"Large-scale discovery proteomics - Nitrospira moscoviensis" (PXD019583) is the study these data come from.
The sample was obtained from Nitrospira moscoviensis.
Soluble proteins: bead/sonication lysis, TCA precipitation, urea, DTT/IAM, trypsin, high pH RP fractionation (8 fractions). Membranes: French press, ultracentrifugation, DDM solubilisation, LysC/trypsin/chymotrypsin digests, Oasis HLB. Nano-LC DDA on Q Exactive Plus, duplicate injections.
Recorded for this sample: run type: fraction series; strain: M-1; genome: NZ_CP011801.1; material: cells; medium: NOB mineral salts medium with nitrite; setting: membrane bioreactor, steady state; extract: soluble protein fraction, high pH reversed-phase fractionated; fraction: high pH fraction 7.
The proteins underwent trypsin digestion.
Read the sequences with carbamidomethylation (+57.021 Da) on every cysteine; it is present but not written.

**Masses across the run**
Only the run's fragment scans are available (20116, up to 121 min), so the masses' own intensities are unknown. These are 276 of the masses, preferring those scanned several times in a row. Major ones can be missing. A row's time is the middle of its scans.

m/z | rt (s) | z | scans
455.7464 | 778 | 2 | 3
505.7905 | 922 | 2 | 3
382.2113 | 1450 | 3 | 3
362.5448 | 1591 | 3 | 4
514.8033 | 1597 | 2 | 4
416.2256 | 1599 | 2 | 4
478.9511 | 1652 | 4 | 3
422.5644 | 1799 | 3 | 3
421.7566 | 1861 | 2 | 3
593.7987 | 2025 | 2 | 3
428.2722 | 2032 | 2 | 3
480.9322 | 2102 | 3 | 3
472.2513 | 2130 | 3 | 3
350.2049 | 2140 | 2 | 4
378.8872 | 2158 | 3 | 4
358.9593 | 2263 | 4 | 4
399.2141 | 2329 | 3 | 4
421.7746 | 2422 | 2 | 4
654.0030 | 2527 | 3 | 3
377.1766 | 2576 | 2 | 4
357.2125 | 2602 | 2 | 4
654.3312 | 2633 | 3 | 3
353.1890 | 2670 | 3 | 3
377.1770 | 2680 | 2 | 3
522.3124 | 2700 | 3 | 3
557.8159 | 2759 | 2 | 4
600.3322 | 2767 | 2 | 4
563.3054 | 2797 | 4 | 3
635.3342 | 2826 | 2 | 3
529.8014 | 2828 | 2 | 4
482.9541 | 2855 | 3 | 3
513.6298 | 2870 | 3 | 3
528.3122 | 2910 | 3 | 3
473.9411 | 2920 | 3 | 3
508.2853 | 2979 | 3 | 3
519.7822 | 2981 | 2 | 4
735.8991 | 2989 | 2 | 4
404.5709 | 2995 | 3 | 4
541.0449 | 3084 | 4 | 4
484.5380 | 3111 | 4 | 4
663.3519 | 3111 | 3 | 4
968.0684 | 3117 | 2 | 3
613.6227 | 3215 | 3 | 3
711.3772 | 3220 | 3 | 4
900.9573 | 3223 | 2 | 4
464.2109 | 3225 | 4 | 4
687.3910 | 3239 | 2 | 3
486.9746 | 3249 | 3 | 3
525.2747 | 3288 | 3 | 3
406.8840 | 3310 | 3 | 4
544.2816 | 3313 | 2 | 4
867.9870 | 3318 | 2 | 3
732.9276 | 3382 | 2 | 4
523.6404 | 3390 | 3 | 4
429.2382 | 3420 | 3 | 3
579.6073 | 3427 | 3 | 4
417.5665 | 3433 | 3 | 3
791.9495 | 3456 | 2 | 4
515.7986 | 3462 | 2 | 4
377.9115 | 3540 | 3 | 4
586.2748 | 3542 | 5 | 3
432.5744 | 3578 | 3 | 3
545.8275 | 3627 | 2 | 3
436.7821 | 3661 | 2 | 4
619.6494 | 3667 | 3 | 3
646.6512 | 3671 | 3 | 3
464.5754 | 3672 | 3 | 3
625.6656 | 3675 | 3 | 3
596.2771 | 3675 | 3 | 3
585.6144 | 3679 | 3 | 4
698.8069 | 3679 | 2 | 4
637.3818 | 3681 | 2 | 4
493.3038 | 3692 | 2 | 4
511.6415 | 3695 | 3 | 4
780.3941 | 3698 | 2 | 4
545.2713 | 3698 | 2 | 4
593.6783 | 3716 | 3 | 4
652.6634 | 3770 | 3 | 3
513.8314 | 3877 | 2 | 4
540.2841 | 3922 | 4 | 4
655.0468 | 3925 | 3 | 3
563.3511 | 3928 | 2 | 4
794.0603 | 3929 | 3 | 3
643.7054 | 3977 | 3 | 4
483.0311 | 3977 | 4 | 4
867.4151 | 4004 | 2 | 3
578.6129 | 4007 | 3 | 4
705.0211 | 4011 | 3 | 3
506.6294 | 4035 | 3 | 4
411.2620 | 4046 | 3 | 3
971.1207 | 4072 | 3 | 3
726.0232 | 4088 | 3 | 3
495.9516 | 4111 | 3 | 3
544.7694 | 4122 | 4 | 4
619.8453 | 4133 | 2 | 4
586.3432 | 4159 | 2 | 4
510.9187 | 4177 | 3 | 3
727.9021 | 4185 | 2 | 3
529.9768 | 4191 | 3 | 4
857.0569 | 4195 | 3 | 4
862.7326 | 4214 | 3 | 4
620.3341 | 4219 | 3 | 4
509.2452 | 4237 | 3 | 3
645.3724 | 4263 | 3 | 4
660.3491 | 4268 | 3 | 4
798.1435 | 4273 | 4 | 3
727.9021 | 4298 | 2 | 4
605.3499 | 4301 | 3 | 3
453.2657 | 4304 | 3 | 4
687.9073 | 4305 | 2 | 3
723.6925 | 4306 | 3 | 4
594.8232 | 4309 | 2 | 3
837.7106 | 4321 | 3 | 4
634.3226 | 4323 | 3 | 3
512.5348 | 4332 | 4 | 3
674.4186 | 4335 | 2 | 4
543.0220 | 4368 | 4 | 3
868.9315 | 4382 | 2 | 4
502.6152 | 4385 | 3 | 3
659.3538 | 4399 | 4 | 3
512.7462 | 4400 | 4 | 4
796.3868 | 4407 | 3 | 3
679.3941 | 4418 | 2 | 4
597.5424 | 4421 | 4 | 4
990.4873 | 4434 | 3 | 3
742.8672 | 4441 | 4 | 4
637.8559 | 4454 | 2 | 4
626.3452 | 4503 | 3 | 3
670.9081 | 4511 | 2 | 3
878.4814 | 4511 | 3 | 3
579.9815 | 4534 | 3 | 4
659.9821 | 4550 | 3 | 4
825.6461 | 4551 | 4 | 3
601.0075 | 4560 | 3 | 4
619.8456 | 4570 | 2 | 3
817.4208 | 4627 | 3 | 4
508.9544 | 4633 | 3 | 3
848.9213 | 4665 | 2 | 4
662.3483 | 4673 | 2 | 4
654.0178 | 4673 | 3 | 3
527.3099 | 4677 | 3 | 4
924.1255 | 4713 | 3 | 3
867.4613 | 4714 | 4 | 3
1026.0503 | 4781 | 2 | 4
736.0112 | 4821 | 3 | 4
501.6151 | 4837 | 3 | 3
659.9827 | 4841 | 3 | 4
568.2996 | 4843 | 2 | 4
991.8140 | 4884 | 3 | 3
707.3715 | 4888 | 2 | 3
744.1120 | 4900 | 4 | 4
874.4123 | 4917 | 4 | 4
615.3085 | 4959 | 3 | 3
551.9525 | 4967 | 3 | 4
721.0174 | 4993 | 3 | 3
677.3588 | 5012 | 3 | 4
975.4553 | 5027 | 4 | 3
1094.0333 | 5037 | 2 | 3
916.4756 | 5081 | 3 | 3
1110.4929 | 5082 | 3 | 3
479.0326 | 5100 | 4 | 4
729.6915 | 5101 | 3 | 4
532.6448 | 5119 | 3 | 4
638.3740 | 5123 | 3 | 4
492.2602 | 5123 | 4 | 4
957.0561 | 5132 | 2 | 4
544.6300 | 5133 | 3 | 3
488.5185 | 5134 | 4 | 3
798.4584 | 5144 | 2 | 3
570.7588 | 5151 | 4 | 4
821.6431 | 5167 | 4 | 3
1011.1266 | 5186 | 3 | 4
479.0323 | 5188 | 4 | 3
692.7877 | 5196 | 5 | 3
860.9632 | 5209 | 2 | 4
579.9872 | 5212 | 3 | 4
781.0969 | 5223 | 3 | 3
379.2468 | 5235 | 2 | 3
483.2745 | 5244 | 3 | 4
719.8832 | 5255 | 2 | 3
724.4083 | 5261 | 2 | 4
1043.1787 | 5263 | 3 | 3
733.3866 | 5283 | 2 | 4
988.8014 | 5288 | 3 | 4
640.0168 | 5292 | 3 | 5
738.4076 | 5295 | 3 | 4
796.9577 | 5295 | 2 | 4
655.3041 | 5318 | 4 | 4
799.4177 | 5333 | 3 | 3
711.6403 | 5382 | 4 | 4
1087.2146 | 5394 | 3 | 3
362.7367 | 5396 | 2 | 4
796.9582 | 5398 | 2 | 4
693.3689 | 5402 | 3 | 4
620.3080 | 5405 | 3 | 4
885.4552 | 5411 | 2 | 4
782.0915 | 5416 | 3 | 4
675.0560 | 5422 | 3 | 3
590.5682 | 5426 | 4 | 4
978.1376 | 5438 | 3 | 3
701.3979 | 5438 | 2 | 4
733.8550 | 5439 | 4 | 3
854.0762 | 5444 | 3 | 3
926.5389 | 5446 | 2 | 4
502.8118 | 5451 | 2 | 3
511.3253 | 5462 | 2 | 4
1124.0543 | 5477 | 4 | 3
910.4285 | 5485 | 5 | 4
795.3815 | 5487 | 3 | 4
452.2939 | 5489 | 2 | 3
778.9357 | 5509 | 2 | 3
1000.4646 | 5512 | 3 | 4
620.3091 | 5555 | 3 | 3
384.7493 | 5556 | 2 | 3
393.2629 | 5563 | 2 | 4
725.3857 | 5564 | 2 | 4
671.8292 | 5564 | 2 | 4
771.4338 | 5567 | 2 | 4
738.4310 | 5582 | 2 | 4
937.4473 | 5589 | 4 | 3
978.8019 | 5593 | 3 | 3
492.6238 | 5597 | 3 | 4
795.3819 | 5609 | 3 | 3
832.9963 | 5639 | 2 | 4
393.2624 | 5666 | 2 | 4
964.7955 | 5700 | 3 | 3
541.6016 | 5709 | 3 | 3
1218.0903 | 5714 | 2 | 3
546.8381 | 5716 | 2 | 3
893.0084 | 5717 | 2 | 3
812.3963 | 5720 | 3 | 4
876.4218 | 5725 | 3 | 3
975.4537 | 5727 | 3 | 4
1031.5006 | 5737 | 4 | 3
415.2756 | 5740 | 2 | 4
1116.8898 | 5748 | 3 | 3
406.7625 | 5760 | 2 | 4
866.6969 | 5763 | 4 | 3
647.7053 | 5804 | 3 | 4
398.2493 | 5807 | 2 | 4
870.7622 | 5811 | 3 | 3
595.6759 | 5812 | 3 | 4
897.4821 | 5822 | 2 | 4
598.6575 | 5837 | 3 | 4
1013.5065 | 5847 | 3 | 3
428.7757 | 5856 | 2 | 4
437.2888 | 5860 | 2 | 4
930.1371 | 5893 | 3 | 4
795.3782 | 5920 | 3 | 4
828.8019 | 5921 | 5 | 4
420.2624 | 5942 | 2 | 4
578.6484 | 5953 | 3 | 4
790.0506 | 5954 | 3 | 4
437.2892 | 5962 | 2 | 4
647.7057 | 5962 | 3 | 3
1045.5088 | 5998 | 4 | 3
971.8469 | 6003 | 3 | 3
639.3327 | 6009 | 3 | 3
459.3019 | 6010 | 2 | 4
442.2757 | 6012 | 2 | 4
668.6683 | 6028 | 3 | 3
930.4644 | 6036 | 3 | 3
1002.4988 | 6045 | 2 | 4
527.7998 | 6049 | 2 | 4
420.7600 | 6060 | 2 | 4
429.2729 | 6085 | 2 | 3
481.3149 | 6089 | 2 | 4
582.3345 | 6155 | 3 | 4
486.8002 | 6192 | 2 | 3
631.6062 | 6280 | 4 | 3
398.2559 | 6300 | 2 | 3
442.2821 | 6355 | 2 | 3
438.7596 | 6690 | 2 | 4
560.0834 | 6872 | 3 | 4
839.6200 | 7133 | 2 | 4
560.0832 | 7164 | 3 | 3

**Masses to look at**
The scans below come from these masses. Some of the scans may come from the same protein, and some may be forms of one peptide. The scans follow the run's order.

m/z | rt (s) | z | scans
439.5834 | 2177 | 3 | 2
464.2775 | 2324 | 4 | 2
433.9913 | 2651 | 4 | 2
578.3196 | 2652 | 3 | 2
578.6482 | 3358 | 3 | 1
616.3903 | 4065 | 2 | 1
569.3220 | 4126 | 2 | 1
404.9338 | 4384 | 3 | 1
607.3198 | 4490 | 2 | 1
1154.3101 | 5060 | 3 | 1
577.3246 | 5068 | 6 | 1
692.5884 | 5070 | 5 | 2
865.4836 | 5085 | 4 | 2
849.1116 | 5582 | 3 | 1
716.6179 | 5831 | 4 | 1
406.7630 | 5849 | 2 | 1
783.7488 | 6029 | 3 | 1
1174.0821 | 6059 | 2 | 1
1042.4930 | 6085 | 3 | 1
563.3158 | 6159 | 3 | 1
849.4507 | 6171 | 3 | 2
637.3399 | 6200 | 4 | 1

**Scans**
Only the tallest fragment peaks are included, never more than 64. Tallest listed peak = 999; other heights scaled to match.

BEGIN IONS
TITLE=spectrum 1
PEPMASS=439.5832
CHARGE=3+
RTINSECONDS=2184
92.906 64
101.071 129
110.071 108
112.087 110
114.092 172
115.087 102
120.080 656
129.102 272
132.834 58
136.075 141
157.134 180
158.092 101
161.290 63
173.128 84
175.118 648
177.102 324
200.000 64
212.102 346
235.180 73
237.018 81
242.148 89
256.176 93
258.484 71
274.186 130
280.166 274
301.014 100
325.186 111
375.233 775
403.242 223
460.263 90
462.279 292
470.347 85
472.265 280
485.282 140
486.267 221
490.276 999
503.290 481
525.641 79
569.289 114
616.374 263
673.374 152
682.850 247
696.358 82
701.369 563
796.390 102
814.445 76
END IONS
Fragment ions: 175.118 (y1), 274.186 (y2), 375.233 (y3), 503.290 (y4), 616.374 (y5), 256.176 (b2), 403.242 (b3), 490.276 (b4), 701.369 (b6), 814.445 (b7), 158.092 (y1-NH3), 485.282 (y4-H2O), 486.267 (y4-NH3), 120.080 (b2-NH3 2+), 472.265 (b4-H2O), 462.279 (a4), 673.374 (a6), 212.102 (int(PN)), 242.148 (int(LQ)), 325.186 (int(PNL)), 101.071 (imm Q), 112.087 (imm R-NH3)
Suggested sequence: RVFSPNLQTVR
Certainty: 99%

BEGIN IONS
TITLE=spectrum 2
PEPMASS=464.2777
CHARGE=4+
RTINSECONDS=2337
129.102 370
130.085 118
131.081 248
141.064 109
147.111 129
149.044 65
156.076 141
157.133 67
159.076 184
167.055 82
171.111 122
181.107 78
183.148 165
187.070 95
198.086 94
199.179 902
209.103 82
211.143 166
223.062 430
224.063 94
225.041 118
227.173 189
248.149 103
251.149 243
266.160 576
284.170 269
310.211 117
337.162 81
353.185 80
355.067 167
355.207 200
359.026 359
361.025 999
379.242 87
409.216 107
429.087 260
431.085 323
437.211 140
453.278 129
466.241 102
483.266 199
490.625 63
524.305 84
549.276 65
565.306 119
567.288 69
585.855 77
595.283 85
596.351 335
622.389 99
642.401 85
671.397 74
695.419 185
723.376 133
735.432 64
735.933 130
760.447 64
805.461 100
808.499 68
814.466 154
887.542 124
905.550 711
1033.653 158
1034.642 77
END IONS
Fragment ions: 147.111 (y1), 284.170 (y2), 355.207 (y3), 483.266 (y4), 596.351 (y5), 695.419 (y6), 808.499 (y7), 905.550 (y8), 453.278 (y8 2+), 1033.653 (y9), 585.855 (y10 2+), 642.401 (y11 2+), 735.432 (y13 2+), 490.625 (y13 3+), 814.466 (y15 2+), 227.173 (b2), 524.305 (b15 3+), 129.102 (y1-H2O), 130.085 (y1-NH3), 266.160 (y2-H2O), 466.241 (y4-NH3), 805.461 (y15-H2O 2+), 199.179 (a2), 310.211 (int(PLV)), 337.162 (int(QAH)), 379.242 (int(LHK)), 437.211 (int(GELH)), 622.389 (int(PLVIQA))
Suggested sequence: ILGTGELHKPLVIQAHK
Certainty: 99%

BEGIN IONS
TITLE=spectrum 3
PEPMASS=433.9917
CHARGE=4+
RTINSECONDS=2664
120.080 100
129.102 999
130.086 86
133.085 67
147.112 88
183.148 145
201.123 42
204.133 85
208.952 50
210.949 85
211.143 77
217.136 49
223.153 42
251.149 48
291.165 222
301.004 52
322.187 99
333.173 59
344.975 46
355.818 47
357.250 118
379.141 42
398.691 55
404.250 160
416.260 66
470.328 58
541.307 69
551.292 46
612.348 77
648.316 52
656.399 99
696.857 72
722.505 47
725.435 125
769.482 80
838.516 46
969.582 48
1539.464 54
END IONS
Fragment ions: 147.112 (y1), 204.133 (y2), 291.165 (y3), 404.250 (y4), 541.307 (y5), 612.348 (y6), 725.435 (y7), 838.516 (y8), 696.857 (y13 2+), 129.102 (y1-H2O), 130.086 (y1-NH3), 211.143 (b2-NH3), 322.187 (int(LAH))
Suggested sequence: VKLDNGHMILAHISGK
Certainty: 99%

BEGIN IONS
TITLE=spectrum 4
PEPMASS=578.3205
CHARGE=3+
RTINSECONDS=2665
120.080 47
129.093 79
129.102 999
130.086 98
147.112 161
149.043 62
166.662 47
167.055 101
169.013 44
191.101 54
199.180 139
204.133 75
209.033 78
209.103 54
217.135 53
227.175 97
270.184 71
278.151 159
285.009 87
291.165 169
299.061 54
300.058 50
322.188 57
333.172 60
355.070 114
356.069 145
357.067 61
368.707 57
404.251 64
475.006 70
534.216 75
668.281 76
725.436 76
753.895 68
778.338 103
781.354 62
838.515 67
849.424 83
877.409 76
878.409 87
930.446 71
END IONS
Same neutral mass as scan 3, in a different charge state and at about the same time. Recurring here: that scan's y1, y2, y3, y4, y7 and y8.
Fragment ions: 147.112 (y1), 204.133 (y2), 291.165 (y3), 404.251 (y4), 725.436 (y7), 838.515 (y8), 129.102 (y1-H2O), 130.086 (y1-NH3), 878.409 (b8-NH3)
Suggested sequence: VKLDNGHMILAHISGK
Certainty: 90%

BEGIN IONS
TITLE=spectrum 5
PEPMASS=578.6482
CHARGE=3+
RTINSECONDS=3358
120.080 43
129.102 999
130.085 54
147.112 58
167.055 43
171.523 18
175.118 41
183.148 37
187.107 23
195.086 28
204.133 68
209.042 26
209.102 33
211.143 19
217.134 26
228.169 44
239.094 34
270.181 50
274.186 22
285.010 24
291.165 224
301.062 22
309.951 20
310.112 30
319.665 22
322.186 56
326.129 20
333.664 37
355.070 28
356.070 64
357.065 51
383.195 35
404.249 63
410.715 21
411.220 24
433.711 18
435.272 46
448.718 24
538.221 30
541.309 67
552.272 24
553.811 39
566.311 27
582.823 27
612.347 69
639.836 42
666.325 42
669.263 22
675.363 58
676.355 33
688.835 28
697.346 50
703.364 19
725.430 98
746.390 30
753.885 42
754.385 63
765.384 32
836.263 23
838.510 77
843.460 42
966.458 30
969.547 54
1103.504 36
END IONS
Relative to scan 4, this peptide measures about 0.98 Da heavier. Recurring here: scan 4's y1, y2, y3, y4, y7 and y8.
Fragment ions: 147.112 (y1), 204.133 (y2), 291.165 (y3), 404.249 (y4), 541.309 (y5), 612.347 (y6), 725.430 (y7), 838.510 (y8), 969.547 (y9), 553.811 (y10 2+), 639.836 (y12 2+), 697.346 (y13 2+), 753.885 (y14 2+), 228.169 (b2), 765.384 (b7), 383.195 (b7 2+), 448.718 (b8 2+), 129.102 (y1-H2O), 130.085 (y1-NH3), 187.107 (y2-NH3), 688.835 (y13-NH3 2+), 211.143 (b2-NH3), 310.112 (int(N(+0.98)GH)), 322.186 (int(LAH)), 326.129 (int(GHM)), 435.272 (int(ILAH)), 754.385 (y14 2+ isotope)
Suggested sequence: VKLDN(+0.98)GHMILAHISGK
Certainty: 95%

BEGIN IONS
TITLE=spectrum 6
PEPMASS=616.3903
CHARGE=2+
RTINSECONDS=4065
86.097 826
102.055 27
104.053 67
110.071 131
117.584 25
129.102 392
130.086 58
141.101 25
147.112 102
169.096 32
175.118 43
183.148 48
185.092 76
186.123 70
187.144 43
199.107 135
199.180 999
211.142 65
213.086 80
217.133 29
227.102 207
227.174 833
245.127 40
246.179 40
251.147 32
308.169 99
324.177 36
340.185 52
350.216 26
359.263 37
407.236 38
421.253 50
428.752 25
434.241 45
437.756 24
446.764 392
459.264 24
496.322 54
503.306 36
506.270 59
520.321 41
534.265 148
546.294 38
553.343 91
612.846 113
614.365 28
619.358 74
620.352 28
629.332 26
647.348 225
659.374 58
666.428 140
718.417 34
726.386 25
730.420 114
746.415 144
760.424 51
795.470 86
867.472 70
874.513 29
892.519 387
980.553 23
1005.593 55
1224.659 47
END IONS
Fragment ions: 147.112 (y1), 246.179 (y2), 359.263 (y3), 496.322 (y4), 553.343 (y5), 666.428 (y6), 795.470 (y7), 892.519 (y8), 446.764 (y8 2+), 503.306 (y9 2+), 227.174 (b2), 129.102 (y1-H2O), 130.086 (y1-NH3), 874.513 (y8-H2O), 437.756 (y8-H2O 2+), 199.180 (a2), 183.148 (int(LP-CO)), 199.107 (int(PE-CO)), 211.142 (int(LP)), 227.102 (int(PE)), 251.147 (int(HL)), 308.169 (int(LGH)), 340.185 (int(LPE)), 350.216 (int(HLV)), 407.236 (int(GHLV)), 421.253 (int(LGHL)), 534.265 (int(PELGH)), 647.348 (int(PELGHL)), 86.097 (imm L/I), 102.055 (imm E), 110.071 (imm H)
Suggested sequence: LILPELGHLVK
Certainty: 99%

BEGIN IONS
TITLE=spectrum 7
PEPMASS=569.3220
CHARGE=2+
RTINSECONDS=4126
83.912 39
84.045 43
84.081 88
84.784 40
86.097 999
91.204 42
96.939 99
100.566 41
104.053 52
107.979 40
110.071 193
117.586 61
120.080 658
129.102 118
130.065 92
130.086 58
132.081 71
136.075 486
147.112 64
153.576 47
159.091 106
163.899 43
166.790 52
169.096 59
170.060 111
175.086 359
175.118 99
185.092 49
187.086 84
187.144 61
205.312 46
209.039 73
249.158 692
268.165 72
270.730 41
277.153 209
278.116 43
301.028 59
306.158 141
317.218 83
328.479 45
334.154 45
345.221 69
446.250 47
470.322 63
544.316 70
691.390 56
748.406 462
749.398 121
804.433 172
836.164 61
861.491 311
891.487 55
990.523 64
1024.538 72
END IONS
Fragment ions: 175.118 (y1), 544.316 (y5), 691.390 (y6), 748.406 (y7), 861.491 (y8), 277.153 (b2), 249.158 (a2), 86.097 (imm L/I), 120.080 (imm F), 136.075 (imm Y)
Suggested sequence: IYIGFNVVGR
Certainty: 99%

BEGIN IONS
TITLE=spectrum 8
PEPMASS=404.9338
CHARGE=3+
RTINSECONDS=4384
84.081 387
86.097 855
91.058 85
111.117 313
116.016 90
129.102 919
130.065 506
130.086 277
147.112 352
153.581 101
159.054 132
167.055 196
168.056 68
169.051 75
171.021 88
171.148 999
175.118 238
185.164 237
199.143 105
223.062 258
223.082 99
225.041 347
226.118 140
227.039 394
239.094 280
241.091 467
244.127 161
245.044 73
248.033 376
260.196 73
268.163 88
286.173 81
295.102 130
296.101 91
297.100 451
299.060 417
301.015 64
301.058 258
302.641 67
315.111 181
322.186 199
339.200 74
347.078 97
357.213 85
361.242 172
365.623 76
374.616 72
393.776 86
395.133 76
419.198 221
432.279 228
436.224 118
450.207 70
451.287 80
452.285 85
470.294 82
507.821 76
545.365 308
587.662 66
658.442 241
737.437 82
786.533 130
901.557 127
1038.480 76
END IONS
Fragment ions: 147.112 (y1), 260.196 (y2), 361.242 (y3), 432.279 (y4), 545.365 (y5), 658.442 (y6), 786.533 (y7), 393.776 (y7 2+), 901.557 (y8), 451.287 (y8 2+), 199.143 (b2), 129.102 (y1-H2O), 130.086 (y1-NH3), 171.148 (a2), 268.163 (int(LAT-H2O)), 286.173 (int(LAT)), 357.213 (int(LDK)), 470.294 (int(LDKL)), 84.081 (imm K-NH3), 86.097 (imm L/I)
Suggested sequence: VVLDKLLATLK
Certainty: 99%

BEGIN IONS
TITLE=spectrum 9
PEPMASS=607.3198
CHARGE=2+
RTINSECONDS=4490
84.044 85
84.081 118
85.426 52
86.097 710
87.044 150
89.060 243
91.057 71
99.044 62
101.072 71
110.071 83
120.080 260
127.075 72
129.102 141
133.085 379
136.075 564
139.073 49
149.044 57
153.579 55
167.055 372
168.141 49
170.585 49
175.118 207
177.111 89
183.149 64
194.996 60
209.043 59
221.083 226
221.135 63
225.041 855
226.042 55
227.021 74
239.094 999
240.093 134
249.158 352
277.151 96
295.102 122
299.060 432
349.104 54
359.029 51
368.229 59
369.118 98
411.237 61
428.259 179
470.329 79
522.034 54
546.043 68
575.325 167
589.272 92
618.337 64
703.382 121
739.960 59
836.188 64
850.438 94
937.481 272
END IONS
Fragment ions: 175.118 (y1), 428.259 (y4), 575.325 (y5), 703.382 (y6), 937.481 (y8), 277.151 (b2), 249.158 (a2), 84.044 (imm Q-NH3), 86.097 (imm L/I), 120.080 (imm F), 136.075 (imm Y)
Suggested sequence: LYSFQFPGVR
Certainty: 99%

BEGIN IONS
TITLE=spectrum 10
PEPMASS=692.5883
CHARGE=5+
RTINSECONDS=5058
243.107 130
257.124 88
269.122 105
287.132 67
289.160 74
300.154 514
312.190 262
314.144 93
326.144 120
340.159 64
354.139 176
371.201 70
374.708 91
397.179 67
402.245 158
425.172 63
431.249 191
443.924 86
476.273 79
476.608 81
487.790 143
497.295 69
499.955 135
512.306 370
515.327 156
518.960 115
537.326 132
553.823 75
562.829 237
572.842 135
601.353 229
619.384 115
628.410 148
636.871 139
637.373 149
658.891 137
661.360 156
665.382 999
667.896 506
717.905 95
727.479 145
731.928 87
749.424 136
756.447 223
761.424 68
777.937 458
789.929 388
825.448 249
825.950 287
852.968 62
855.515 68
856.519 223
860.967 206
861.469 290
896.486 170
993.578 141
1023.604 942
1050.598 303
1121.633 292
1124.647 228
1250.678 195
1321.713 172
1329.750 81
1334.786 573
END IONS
Fragment ions: 289.160 (y2), 402.245 (y3), 515.327 (y4), 628.410 (y5), 727.479 (y6), 856.519 (y7), 993.578 (y8), 497.295 (y8 2+), 1050.598 (y9), 1121.633 (y10), 1250.678 (y11), 1321.713 (y12), 661.360 (y12 2+), 717.905 (y13 2+), 761.424 (y14 2+), 789.929 (y15 2+), 825.448 (y16 2+), 860.967 (y17 2+), 896.486 (y18 2+), 287.132 (b3), 374.708 (b7 2+), 431.249 (b8 2+), 487.790 (b9 2+), 537.326 (b10 2+), 572.842 (b11 2+), 601.353 (b12 2+), 636.871 (b13 2+), 1329.750 (b14), 665.382 (b14 2+), 443.924 (b14 3+), 476.273 (b15 3+), 749.424 (b16 2+), 499.955 (b16 3+), 777.937 (b17 2+), 518.960 (b17 3+), 269.122 (b3-H2O), 257.124 (int(AGAG)), 476.608 (b15 3+ isotope), 637.373 (b13 2+ isotope), 825.950 (y16 2+ isotope), 861.469 (y17 2+ isotope)
Suggested sequence: SAQKPHVIIVAGAGPAGLAAAGSLAEAGHEVIILNR
Certainty: 99%
Probable second peptide in the scan: DIAAGGQGAPLTPAVHALLFR, charge 3, m/z 692.38; its peaks: 300.154 (b3), 756.447 (y6), 855.515 (y7), 1023.604 (y9), 1124.647 (y10), 1334.786 (y12)

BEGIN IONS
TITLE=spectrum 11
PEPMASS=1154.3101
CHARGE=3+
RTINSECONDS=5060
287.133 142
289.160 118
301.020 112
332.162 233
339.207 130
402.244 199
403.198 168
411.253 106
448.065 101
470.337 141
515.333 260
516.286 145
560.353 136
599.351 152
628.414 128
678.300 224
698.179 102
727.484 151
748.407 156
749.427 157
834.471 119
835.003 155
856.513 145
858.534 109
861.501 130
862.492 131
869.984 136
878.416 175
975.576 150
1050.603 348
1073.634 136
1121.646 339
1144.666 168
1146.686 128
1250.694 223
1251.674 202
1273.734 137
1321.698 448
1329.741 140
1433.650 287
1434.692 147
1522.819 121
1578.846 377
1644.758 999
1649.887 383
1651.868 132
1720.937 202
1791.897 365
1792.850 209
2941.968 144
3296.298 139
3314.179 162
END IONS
Fragment ions: 289.160 (y2), 402.244 (y3), 515.333 (y4), 628.414 (y5), 727.484 (y6), 856.513 (y7), 1050.603 (y9), 1121.646 (y10), 1250.694 (y11), 1321.698 (y12), 1578.846 (y15), 1649.887 (y16), 1720.937 (y17), 1522.819 (y32 2+), 287.133 (b3), 748.407 (b7), 861.501 (b8), 1073.634 (b10), 1144.666 (b11), 1329.741 (b14), 749.427 (b16 2+), 834.471 (b18 2+), 869.984 (b19 2+), 975.576 (y8-H2O), 560.353 (int(PHVII))
Suggested sequence: SAQKPHVIIVAGAGPAGLAAAGSLAEAGHEVIILNR selected as M+2
Certainty: 99%

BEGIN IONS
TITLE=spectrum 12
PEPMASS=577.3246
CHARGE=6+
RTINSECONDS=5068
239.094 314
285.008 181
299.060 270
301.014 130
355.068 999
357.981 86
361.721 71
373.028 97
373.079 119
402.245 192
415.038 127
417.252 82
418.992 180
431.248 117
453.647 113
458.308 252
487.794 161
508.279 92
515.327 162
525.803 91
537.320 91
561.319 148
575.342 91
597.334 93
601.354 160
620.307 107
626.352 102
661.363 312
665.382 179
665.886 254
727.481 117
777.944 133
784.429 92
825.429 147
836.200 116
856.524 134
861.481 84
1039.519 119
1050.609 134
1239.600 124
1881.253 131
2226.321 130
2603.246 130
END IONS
Same neutral mass as scan 10, in a different charge state and at about the same time. The peaks in common include scan 10's b14 2+, b17 2+, y3, y4, y6, y7, y9 and y12 2+.
Fragment ions: 402.245 (y3), 515.327 (y4), 727.481 (y6), 856.524 (y7), 1050.609 (y9), 525.803 (y9 2+), 561.319 (y10 2+), 661.363 (y12 2+), 861.481 (b8), 431.248 (b8 2+), 487.794 (b9 2+), 537.320 (b10 2+), 601.354 (b12 2+), 665.382 (b14 2+), 777.944 (b17 2+), 665.886 (b14 2+ isotope)
Suggested sequence: SAQKPHVIIVAGAGPAGLAAAGSLAEAGHEVIILNR
Certainty: 90%

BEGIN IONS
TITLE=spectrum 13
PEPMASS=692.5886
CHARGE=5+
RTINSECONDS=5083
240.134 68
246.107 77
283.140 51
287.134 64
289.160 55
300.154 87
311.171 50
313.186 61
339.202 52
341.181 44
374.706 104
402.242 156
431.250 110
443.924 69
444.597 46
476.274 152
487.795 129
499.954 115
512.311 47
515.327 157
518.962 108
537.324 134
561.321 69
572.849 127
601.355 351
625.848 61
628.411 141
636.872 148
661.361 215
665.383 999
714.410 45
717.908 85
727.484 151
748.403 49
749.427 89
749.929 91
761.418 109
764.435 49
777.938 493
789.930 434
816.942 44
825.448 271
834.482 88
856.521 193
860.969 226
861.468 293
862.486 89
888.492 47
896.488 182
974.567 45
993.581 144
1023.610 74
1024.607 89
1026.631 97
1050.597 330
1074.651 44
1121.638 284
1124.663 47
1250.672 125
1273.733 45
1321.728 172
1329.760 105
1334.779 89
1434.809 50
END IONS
Same precursor as scan 10 and at about the same time. The peaks in common include scan 10's y12, y12 2+, y13 2+, y14 2+, y15 2+, y16 2+, y17 2+ and y18 2+.
Fragment ions: 289.160 (y2), 402.242 (y3), 515.327 (y4), 628.411 (y5), 727.484 (y6), 856.521 (y7), 993.581 (y8), 1050.597 (y9), 1121.638 (y10), 561.321 (y10 2+), 1250.672 (y11), 625.848 (y11 2+), 1321.728 (y12), 661.361 (y12 2+), 1434.809 (y13), 717.908 (y13 2+), 761.418 (y14 2+), 789.930 (y15 2+), 825.448 (y16 2+), 860.969 (y17 2+), 896.488 (y18 2+), 287.134 (b3), 748.403 (b7), 374.706 (b7 2+), 431.250 (b8 2+), 974.567 (b9), 487.795 (b9 2+), 537.324 (b10 2+), 572.849 (b11 2+), 601.355 (b12 2+), 636.872 (b13 2+), 1329.760 (b14), 665.383 (b14 2+), 443.924 (b14 3+), 476.274 (b15 3+), 749.427 (b16 2+), 499.954 (b16 3+), 777.938 (b17 2+), 518.962 (b17 3+), 834.482 (b18 2+), 816.942 (y16-NH3 2+), 283.140 (int(GAGP)), 313.186 (int(AGLA)), 339.202 (int(PAGL)), 749.929 (b16 2+ isotope), 861.468 (y17 2+ isotope)
Suggested sequence: SAQKPHVIIVAGAGPAGLAAAGSLAEAGHEVIILNR
Certainty: 99%

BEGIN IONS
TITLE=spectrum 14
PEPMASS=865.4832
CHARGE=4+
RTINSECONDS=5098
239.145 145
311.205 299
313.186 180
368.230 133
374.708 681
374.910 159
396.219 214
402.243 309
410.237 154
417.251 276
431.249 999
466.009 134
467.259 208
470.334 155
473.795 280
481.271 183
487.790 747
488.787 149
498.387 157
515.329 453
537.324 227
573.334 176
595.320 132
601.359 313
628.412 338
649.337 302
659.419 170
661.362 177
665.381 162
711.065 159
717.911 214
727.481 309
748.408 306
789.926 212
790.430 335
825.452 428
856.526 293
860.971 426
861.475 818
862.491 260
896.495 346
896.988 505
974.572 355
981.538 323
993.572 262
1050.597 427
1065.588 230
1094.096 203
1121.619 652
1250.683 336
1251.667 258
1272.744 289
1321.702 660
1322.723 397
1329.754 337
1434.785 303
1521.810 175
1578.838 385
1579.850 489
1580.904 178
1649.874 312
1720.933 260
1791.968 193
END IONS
The same neutral mass as scan 12, at another charge. The peaks in common include scan 12's b12 2+, b14 2+, y3, y4, y6, y7, y9 and y12 2+.
Fragment ions: 402.243 (y3), 515.329 (y4), 628.412 (y5), 727.481 (y6), 856.526 (y7), 993.572 (y8), 1050.597 (y9), 1250.683 (y11), 1321.702 (y12), 661.362 (y12 2+), 1434.785 (y13), 717.911 (y13 2+), 1521.810 (y14), 1578.838 (y15), 789.926 (y15 2+), 1649.874 (y16), 825.452 (y16 2+), 1720.933 (y17), 860.971 (y17 2+), 1791.968 (y18), 896.495 (y18 2+), 981.538 (y20 2+), 1065.588 (y22 2+), 1094.096 (y23 2+), 649.337 (b6), 748.408 (b7), 374.708 (b7 2+), 431.249 (b8 2+), 974.572 (b9), 487.790 (b9 2+), 537.324 (b10 2+), 601.359 (b12 2+), 1272.744 (b13), 1329.754 (b14), 665.381 (b14 2+), 488.787 (y8-NH3 2+), 861.475 (b19-NH3 2+), 313.186 (int(AGLA)), 410.237 (int(PAGLA)), 659.419 (int(PHVIIV)), 790.430 (y15 2+ isotope), 1579.850 (y15 isotope)
Suggested sequence: SAQKPHVIIVAGAGPAGLAAAGSLAEAGHEVIILNR
Certainty: 99%

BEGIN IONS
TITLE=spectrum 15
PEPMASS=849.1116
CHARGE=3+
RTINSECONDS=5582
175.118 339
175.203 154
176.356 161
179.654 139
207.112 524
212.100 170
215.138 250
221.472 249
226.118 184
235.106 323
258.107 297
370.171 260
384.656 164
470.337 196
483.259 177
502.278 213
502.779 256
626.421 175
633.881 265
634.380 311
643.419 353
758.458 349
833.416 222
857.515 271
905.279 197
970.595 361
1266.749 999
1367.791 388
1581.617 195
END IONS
Fragment ions: 175.118 (y1), 643.419 (y6), 758.458 (y7), 857.515 (y8), 970.595 (y9), 1266.749 (y12), 633.881 (y12 2+), 1367.791 (y13), 235.106 (b2), 207.112 (a2), 215.138 (int(TI)), 226.118 (int(PQ)), 258.107 (int(EQ)), 634.380 (y12 2+ isotope)
Suggested sequence: SFEQWTGAGTITPQALVDAGLVKR
Certainty: 90%

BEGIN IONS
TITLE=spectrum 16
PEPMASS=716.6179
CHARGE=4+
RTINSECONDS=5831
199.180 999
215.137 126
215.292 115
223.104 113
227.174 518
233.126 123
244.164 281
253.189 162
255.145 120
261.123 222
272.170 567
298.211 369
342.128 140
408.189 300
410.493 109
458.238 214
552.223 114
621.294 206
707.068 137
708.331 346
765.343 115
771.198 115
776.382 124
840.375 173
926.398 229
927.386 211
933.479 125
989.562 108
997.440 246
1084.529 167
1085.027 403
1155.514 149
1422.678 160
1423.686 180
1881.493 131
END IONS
Fragment ions: 244.164 (y2), 1422.678 (y12), 1084.529 (y18 2+), 227.174 (b2), 298.211 (b3), 199.180 (a2), 342.128 (int(PDE)), 1085.027 (y18 2+ isotope), 1423.686 (y12 isotope)
Suggested sequence: LIAVGQNPDEIYKGLVDEFTKCEPK
Certainty: 60%
Probable second peptide in the scan: LAIPYFVTGSVASMSYGEPR, charge 3, m/z 715.69; its peaks: 272.170 (y2), 621.294 (y5), 708.331 (y6), 926.398 (y8), 997.440 (y9)

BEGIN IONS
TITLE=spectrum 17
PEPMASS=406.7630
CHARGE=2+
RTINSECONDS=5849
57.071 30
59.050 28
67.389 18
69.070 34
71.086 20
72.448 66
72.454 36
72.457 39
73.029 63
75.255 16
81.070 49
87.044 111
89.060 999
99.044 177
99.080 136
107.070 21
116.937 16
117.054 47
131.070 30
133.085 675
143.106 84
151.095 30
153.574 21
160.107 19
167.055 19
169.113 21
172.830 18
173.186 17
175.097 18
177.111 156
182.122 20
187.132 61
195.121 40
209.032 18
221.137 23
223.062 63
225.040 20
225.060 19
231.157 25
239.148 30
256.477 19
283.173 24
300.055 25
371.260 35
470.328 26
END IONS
Fragment ions: -
Suggested sequence: not identified

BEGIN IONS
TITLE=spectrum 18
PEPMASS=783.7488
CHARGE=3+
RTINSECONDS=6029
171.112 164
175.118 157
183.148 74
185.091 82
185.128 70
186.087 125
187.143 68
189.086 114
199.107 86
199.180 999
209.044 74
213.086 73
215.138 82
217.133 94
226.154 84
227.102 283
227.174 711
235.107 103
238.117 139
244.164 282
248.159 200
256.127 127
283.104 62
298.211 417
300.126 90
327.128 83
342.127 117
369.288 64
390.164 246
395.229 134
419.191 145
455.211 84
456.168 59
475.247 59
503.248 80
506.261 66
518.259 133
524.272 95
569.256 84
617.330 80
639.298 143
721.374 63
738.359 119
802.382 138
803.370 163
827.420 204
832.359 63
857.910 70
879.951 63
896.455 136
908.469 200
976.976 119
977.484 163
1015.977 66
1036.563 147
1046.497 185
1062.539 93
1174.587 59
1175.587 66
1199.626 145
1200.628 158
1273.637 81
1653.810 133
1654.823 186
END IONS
Fragment ions: 248.159 (y2), 395.229 (y3), 524.272 (y4), 639.298 (y5), 738.359 (y6), 1036.563 (y9), 1199.626 (y10), 1653.810 (y14), 827.420 (y14 2+), 976.976 (y17 2+), 227.174 (b2), 298.211 (b3), 908.469 (b9), 721.374 (b13 2+), 506.261 (y4-H2O), 199.180 (a2), 171.112 (int(AV)), 185.091 (int(PD-CO)), 185.128 (int(IA)), 186.087 (int(GQ)), 213.086 (int(PD)), 300.126 (int(GQN)), 327.128 (int(NPD)), 342.127 (int(PDE)), 455.211 (int(PDEI)), 456.168 (int(NPDE)), 977.484 (y17 2+ isotope), 1200.628 (y10 isotope), 1654.823 (y14 isotope)
Suggested sequence: LIAVGQNPDEIYKGLVDEFTK
Certainty: 99%

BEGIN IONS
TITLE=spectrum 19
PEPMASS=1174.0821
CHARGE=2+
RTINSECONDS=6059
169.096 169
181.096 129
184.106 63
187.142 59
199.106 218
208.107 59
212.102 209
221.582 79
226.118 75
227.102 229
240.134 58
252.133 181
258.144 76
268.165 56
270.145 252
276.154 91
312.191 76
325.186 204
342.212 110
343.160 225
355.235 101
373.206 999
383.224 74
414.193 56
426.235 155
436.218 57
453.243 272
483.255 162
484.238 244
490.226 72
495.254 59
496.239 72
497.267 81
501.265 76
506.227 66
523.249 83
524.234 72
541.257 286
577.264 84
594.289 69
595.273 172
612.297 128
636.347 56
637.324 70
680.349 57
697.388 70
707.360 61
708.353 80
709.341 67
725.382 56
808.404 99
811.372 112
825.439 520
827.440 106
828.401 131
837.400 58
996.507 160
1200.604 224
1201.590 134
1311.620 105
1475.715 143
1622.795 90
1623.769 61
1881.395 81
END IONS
Fragment ions: 276.154 (y2), 373.206 (y3), 501.265 (y4), 825.439 (y7), 996.507 (y9), 1200.604 (y11), 1475.715 (y13), 1622.795 (y14), 169.096 (b2), 270.145 (b3), 383.224 (b4), 497.267 (b5), 612.297 (b6), 725.382 (b7), 258.144 (y2-H2O), 483.255 (y4-H2O), 484.238 (y4-NH3), 808.404 (y7-NH3), 1311.620 (y12-NH3), 252.133 (b3-H2O), 594.289 (b6-H2O), 595.273 (b6-NH3), 707.360 (b7-H2O), 708.353 (b7-NH3), 355.235 (a4), 697.388 (a7), 181.096 (int(PT-H2O)), 184.106 (int(NP-CO)), 199.106 (int(PT)), 212.102 (int(NP)), 226.118 (int(QP)), 227.102 (int(PE)), 312.191 (int(PTL)), 325.186 (int(PNL)), 343.160 (int(LND)), 426.235 (int(PTLN)), 453.243 (int(PNLQ)), 490.226 (int(NDLF)), 523.249 (int(DLFF)), 541.257 (int(PTLND))
Suggested sequence: APTLNDLFFQGFGNPNLQPEK
Certainty: 99%

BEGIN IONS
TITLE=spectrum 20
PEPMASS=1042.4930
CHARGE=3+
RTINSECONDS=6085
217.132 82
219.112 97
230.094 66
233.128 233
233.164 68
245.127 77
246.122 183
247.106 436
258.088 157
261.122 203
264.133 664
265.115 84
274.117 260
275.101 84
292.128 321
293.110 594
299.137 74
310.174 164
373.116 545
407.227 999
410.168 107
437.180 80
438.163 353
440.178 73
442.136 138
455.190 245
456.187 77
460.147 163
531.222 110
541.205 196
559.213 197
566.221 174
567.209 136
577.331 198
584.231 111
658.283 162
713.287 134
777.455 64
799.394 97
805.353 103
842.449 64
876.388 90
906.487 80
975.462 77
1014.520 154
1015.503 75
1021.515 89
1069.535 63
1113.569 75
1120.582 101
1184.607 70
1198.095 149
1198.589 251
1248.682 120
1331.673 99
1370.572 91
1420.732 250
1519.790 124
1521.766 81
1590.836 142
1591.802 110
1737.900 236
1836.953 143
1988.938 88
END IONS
Fragment ions: 310.174 (y2), 407.227 (y3), 577.331 (y5), 777.455 (y7), 906.487 (y8), 1021.515 (y9), 1120.582 (y10), 1248.682 (y11), 1420.732 (y13), 1519.790 (y14), 1590.836 (y15), 1737.900 (y16), 1836.953 (y17), 1198.095 (y22 2+), 292.128 (b2), 455.190 (b3), 584.231 (b4), 274.117 (b2-H2O), 275.101 (b2-NH3), 437.180 (b3-H2O), 438.163 (b3-NH3), 566.221 (b4-H2O), 567.209 (b4-NH3), 713.287 (b5-H2O), 1370.572 (b11-H2O), 264.133 (a2), 217.132 (int(FP-CO)), 219.112 (int(FA)), 230.094 (int(PC-CO)), 233.128 (int(PY-CO)), 245.127 (int(FP)), 258.088 (int(PC)), 261.122 (int(PY)), 265.115 (int(YE-CO)), 293.110 (int(YE)), 373.116 (int(PCD)), 440.178 (int(YEF)), 460.147 (int(PCDS)), 559.213 (int(PCDSV)), 658.283 (int(PCDSVV)), 1198.589 (y22 2+ isotope)
Suggested sequence: QYYEFPCDSVVFAVGDKVDETVGLPYK
Certainty: 99%

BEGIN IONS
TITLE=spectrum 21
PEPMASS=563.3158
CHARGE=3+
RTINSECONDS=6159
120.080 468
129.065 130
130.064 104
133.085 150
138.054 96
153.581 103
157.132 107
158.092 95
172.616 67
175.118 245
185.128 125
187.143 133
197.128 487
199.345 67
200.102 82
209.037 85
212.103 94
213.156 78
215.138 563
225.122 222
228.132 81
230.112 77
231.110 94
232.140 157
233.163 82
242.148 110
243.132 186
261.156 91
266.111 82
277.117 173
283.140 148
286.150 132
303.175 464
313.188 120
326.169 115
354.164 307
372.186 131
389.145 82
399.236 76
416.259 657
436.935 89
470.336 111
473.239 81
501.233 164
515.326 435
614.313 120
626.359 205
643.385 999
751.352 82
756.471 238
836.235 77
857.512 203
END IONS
Fragment ions: 175.118 (y1), 232.140 (y2), 303.175 (y3), 416.259 (y4), 515.326 (y5), 643.385 (y6), 756.471 (y7), 857.512 (y8), 243.132 (b2), 158.092 (y1-NH3), 286.150 (y3-NH3), 399.236 (y4-NH3), 626.359 (y6-NH3), 225.122 (b2-H2O), 354.164 (b3-H2O), 501.233 (b4-H2O), 614.313 (b5-H2O), 215.138 (a2), 129.065 (int(AG)), 157.132 (int(LA-CO)), 185.128 (int(LA)), 200.102 (int(AQ)), 212.103 (int(QT-H2O)), 228.132 (int(QV)), 230.112 (int(QT)), 233.163 (int(FL-CO)), 242.148 (int(IQ)), 261.156 (int(FL)), 277.117 (int(EF)), 120.080 (imm F)
Suggested sequence: EIEFLAQTIQVLAGR
Certainty: 99%

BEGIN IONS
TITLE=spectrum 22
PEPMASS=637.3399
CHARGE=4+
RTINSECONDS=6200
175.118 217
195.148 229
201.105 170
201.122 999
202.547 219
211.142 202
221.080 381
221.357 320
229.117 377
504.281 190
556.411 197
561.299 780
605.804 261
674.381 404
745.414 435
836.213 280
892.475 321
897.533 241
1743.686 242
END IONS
Fragment ions: 504.281 (y5), 561.299 (y6), 674.381 (y7), 745.414 (y8), 892.475 (y9), 229.117 (b2), 605.804 (b11-NH3 2+), 201.122 (a2)
Suggested sequence: DLTVDEVRELGASAVVFAIGAQGTK
Certainty: 90%

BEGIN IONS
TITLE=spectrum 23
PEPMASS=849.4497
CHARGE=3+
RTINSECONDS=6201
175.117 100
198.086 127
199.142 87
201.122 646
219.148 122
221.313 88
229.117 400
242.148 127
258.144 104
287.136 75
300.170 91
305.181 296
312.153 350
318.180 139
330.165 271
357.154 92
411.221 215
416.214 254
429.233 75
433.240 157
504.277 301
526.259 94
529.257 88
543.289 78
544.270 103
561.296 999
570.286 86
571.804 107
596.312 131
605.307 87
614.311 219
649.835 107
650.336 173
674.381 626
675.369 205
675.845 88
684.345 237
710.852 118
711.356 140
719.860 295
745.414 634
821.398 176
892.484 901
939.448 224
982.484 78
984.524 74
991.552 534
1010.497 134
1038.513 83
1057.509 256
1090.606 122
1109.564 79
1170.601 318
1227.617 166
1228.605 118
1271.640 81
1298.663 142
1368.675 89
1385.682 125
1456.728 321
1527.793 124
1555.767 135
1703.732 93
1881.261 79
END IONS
Same neutral mass as scan 22, in a different charge state and at about the same time. The peaks in common include that scan's b2, y5, y6, y7, y8 and y9.
Fragment ions: 305.181 (y3), 433.240 (y4), 504.277 (y5), 561.296 (y6), 674.381 (y7), 745.414 (y8), 892.484 (y9), 991.552 (y10), 1090.606 (y11), 229.117 (b2), 330.165 (b3), 429.233 (b4), 1057.509 (b9), 529.257 (b9 2+), 1170.601 (b10), 1227.617 (b11), 614.311 (b11 2+), 1298.663 (b12), 649.835 (b12 2+), 1385.682 (b13), 1456.728 (b14), 416.214 (y4-NH3), 543.289 (y6-H2O), 312.153 (b3-H2O), 411.221 (b4-H2O), 605.307 (b11-H2O 2+), 1368.675 (b13-NH3), 684.345 (b13-H2O 2+), 719.860 (b14-H2O 2+), 984.524 (b19-H2O 2+), 201.122 (a2), 199.142 (int(VV)), 242.148 (int(LGA)), 258.144 (int(SAV)), 287.136 (int(QGT)), 318.180 (int(VFA))
Suggested sequence: DLTVDEVRELGASAVVFAIGAQGTK
Certainty: 99%

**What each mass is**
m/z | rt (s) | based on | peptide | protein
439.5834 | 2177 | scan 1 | RVFSPNLQTVR | rpmB
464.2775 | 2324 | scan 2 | ILGTGELHKPLVIQAHK | rplO
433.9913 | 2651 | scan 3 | VKLDNGHMILAHISGK | infA
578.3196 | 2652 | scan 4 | VKLDNGHMILAHISGK | infA
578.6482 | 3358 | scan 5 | VKLDN(+0.98)GHMILAHISGK | infA
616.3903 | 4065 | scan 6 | LILPELGHLVK | moaB
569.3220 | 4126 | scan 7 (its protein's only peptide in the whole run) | IYIGFNVVGR | czcA (rests on one peptide)
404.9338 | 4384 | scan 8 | VVLDKLLATLK | Putative Ferredoxin-NADP(+) reductase (A0A0K2GCC5)
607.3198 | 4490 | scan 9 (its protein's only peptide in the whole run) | LYSFQFPGVR | Putative Helicase (A0A0K2GFK9) (rests on one peptide)
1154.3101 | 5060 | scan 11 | SAQKPHVIIVAGAGPAGLAAAGSLAEAGHEVIILNR selected as M+2 | Putative Ferredoxin-NADP(+) reductase (A0A0K2GCC5)
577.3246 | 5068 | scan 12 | SAQKPHVIIVAGAGPAGLAAAGSLAEAGHEVIILNR | Putative Ferredoxin-NADP(+) reductase (A0A0K2GCC5)
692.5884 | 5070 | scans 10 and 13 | SAQKPHVIIVAGAGPAGLAAAGSLAEAGHEVIILNR | Putative Ferredoxin-NADP(+) reductase (A0A0K2GCC5)
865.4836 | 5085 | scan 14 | SAQKPHVIIVAGAGPAGLAAAGSLAEAGHEVIILNR | Putative Ferredoxin-NADP(+) reductase (A0A0K2GCC5)
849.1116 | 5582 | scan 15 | SFEQWTGAGTITPQALVDAGLVKR | rplO
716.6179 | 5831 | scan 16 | LIAVGQNPDEIYKGLVDEFTKCEPK (uncertain) | Putative Ferredoxin-NADP(+) reductase (A0A0K2GCC5), if the peptide is right
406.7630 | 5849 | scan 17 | unknown | -
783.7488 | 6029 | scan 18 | LIAVGQNPDEIYKGLVDEFTK | Putative Ferredoxin-NADP(+) reductase (A0A0K2GCC5)
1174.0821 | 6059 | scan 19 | APTLNDLFFQGFGNPNLQPEK | Putative Vitamin B12 transporter BtuB (A0A0K2GBC1)
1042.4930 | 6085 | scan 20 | QYYEFPCDSVVFAVGDKVDETVGLPYK | Putative Ferredoxin-NADP(+) reductase (A0A0K2GCC5)
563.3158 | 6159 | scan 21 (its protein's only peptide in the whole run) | EIEFLAQTIQVLAGR | glnEb (rests on one peptide)
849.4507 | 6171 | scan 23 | DLTVDEVRELGASAVVFAIGAQGTK | Putative Ferredoxin-NADP(+) reductase (A0A0K2GCC5)
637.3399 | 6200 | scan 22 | DLTVDEVRELGASAVVFAIGAQGTK | Putative Ferredoxin-NADP(+) reductase (A0A0K2GCC5)

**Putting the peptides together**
- Scans 2 and 15: 2 peptides of Large ribosomal subunit protein uL15 (rplO, A0A0K2G9M5). These scans cover residues 81-104 and 111-127 of its 149 residues.
- Scans 8, 10, 11, 12, 13, 14, 18, 20, 22 and 23: 5 peptides of Putative Ferredoxin-NADP(+) reductase (NITMOv2_2087, A0A0K2GCC5). These scans cover residues 2-37, 86-110, 215-235, 288-314 and 391-401 of its 450 residues. Scan 16 may belong here too.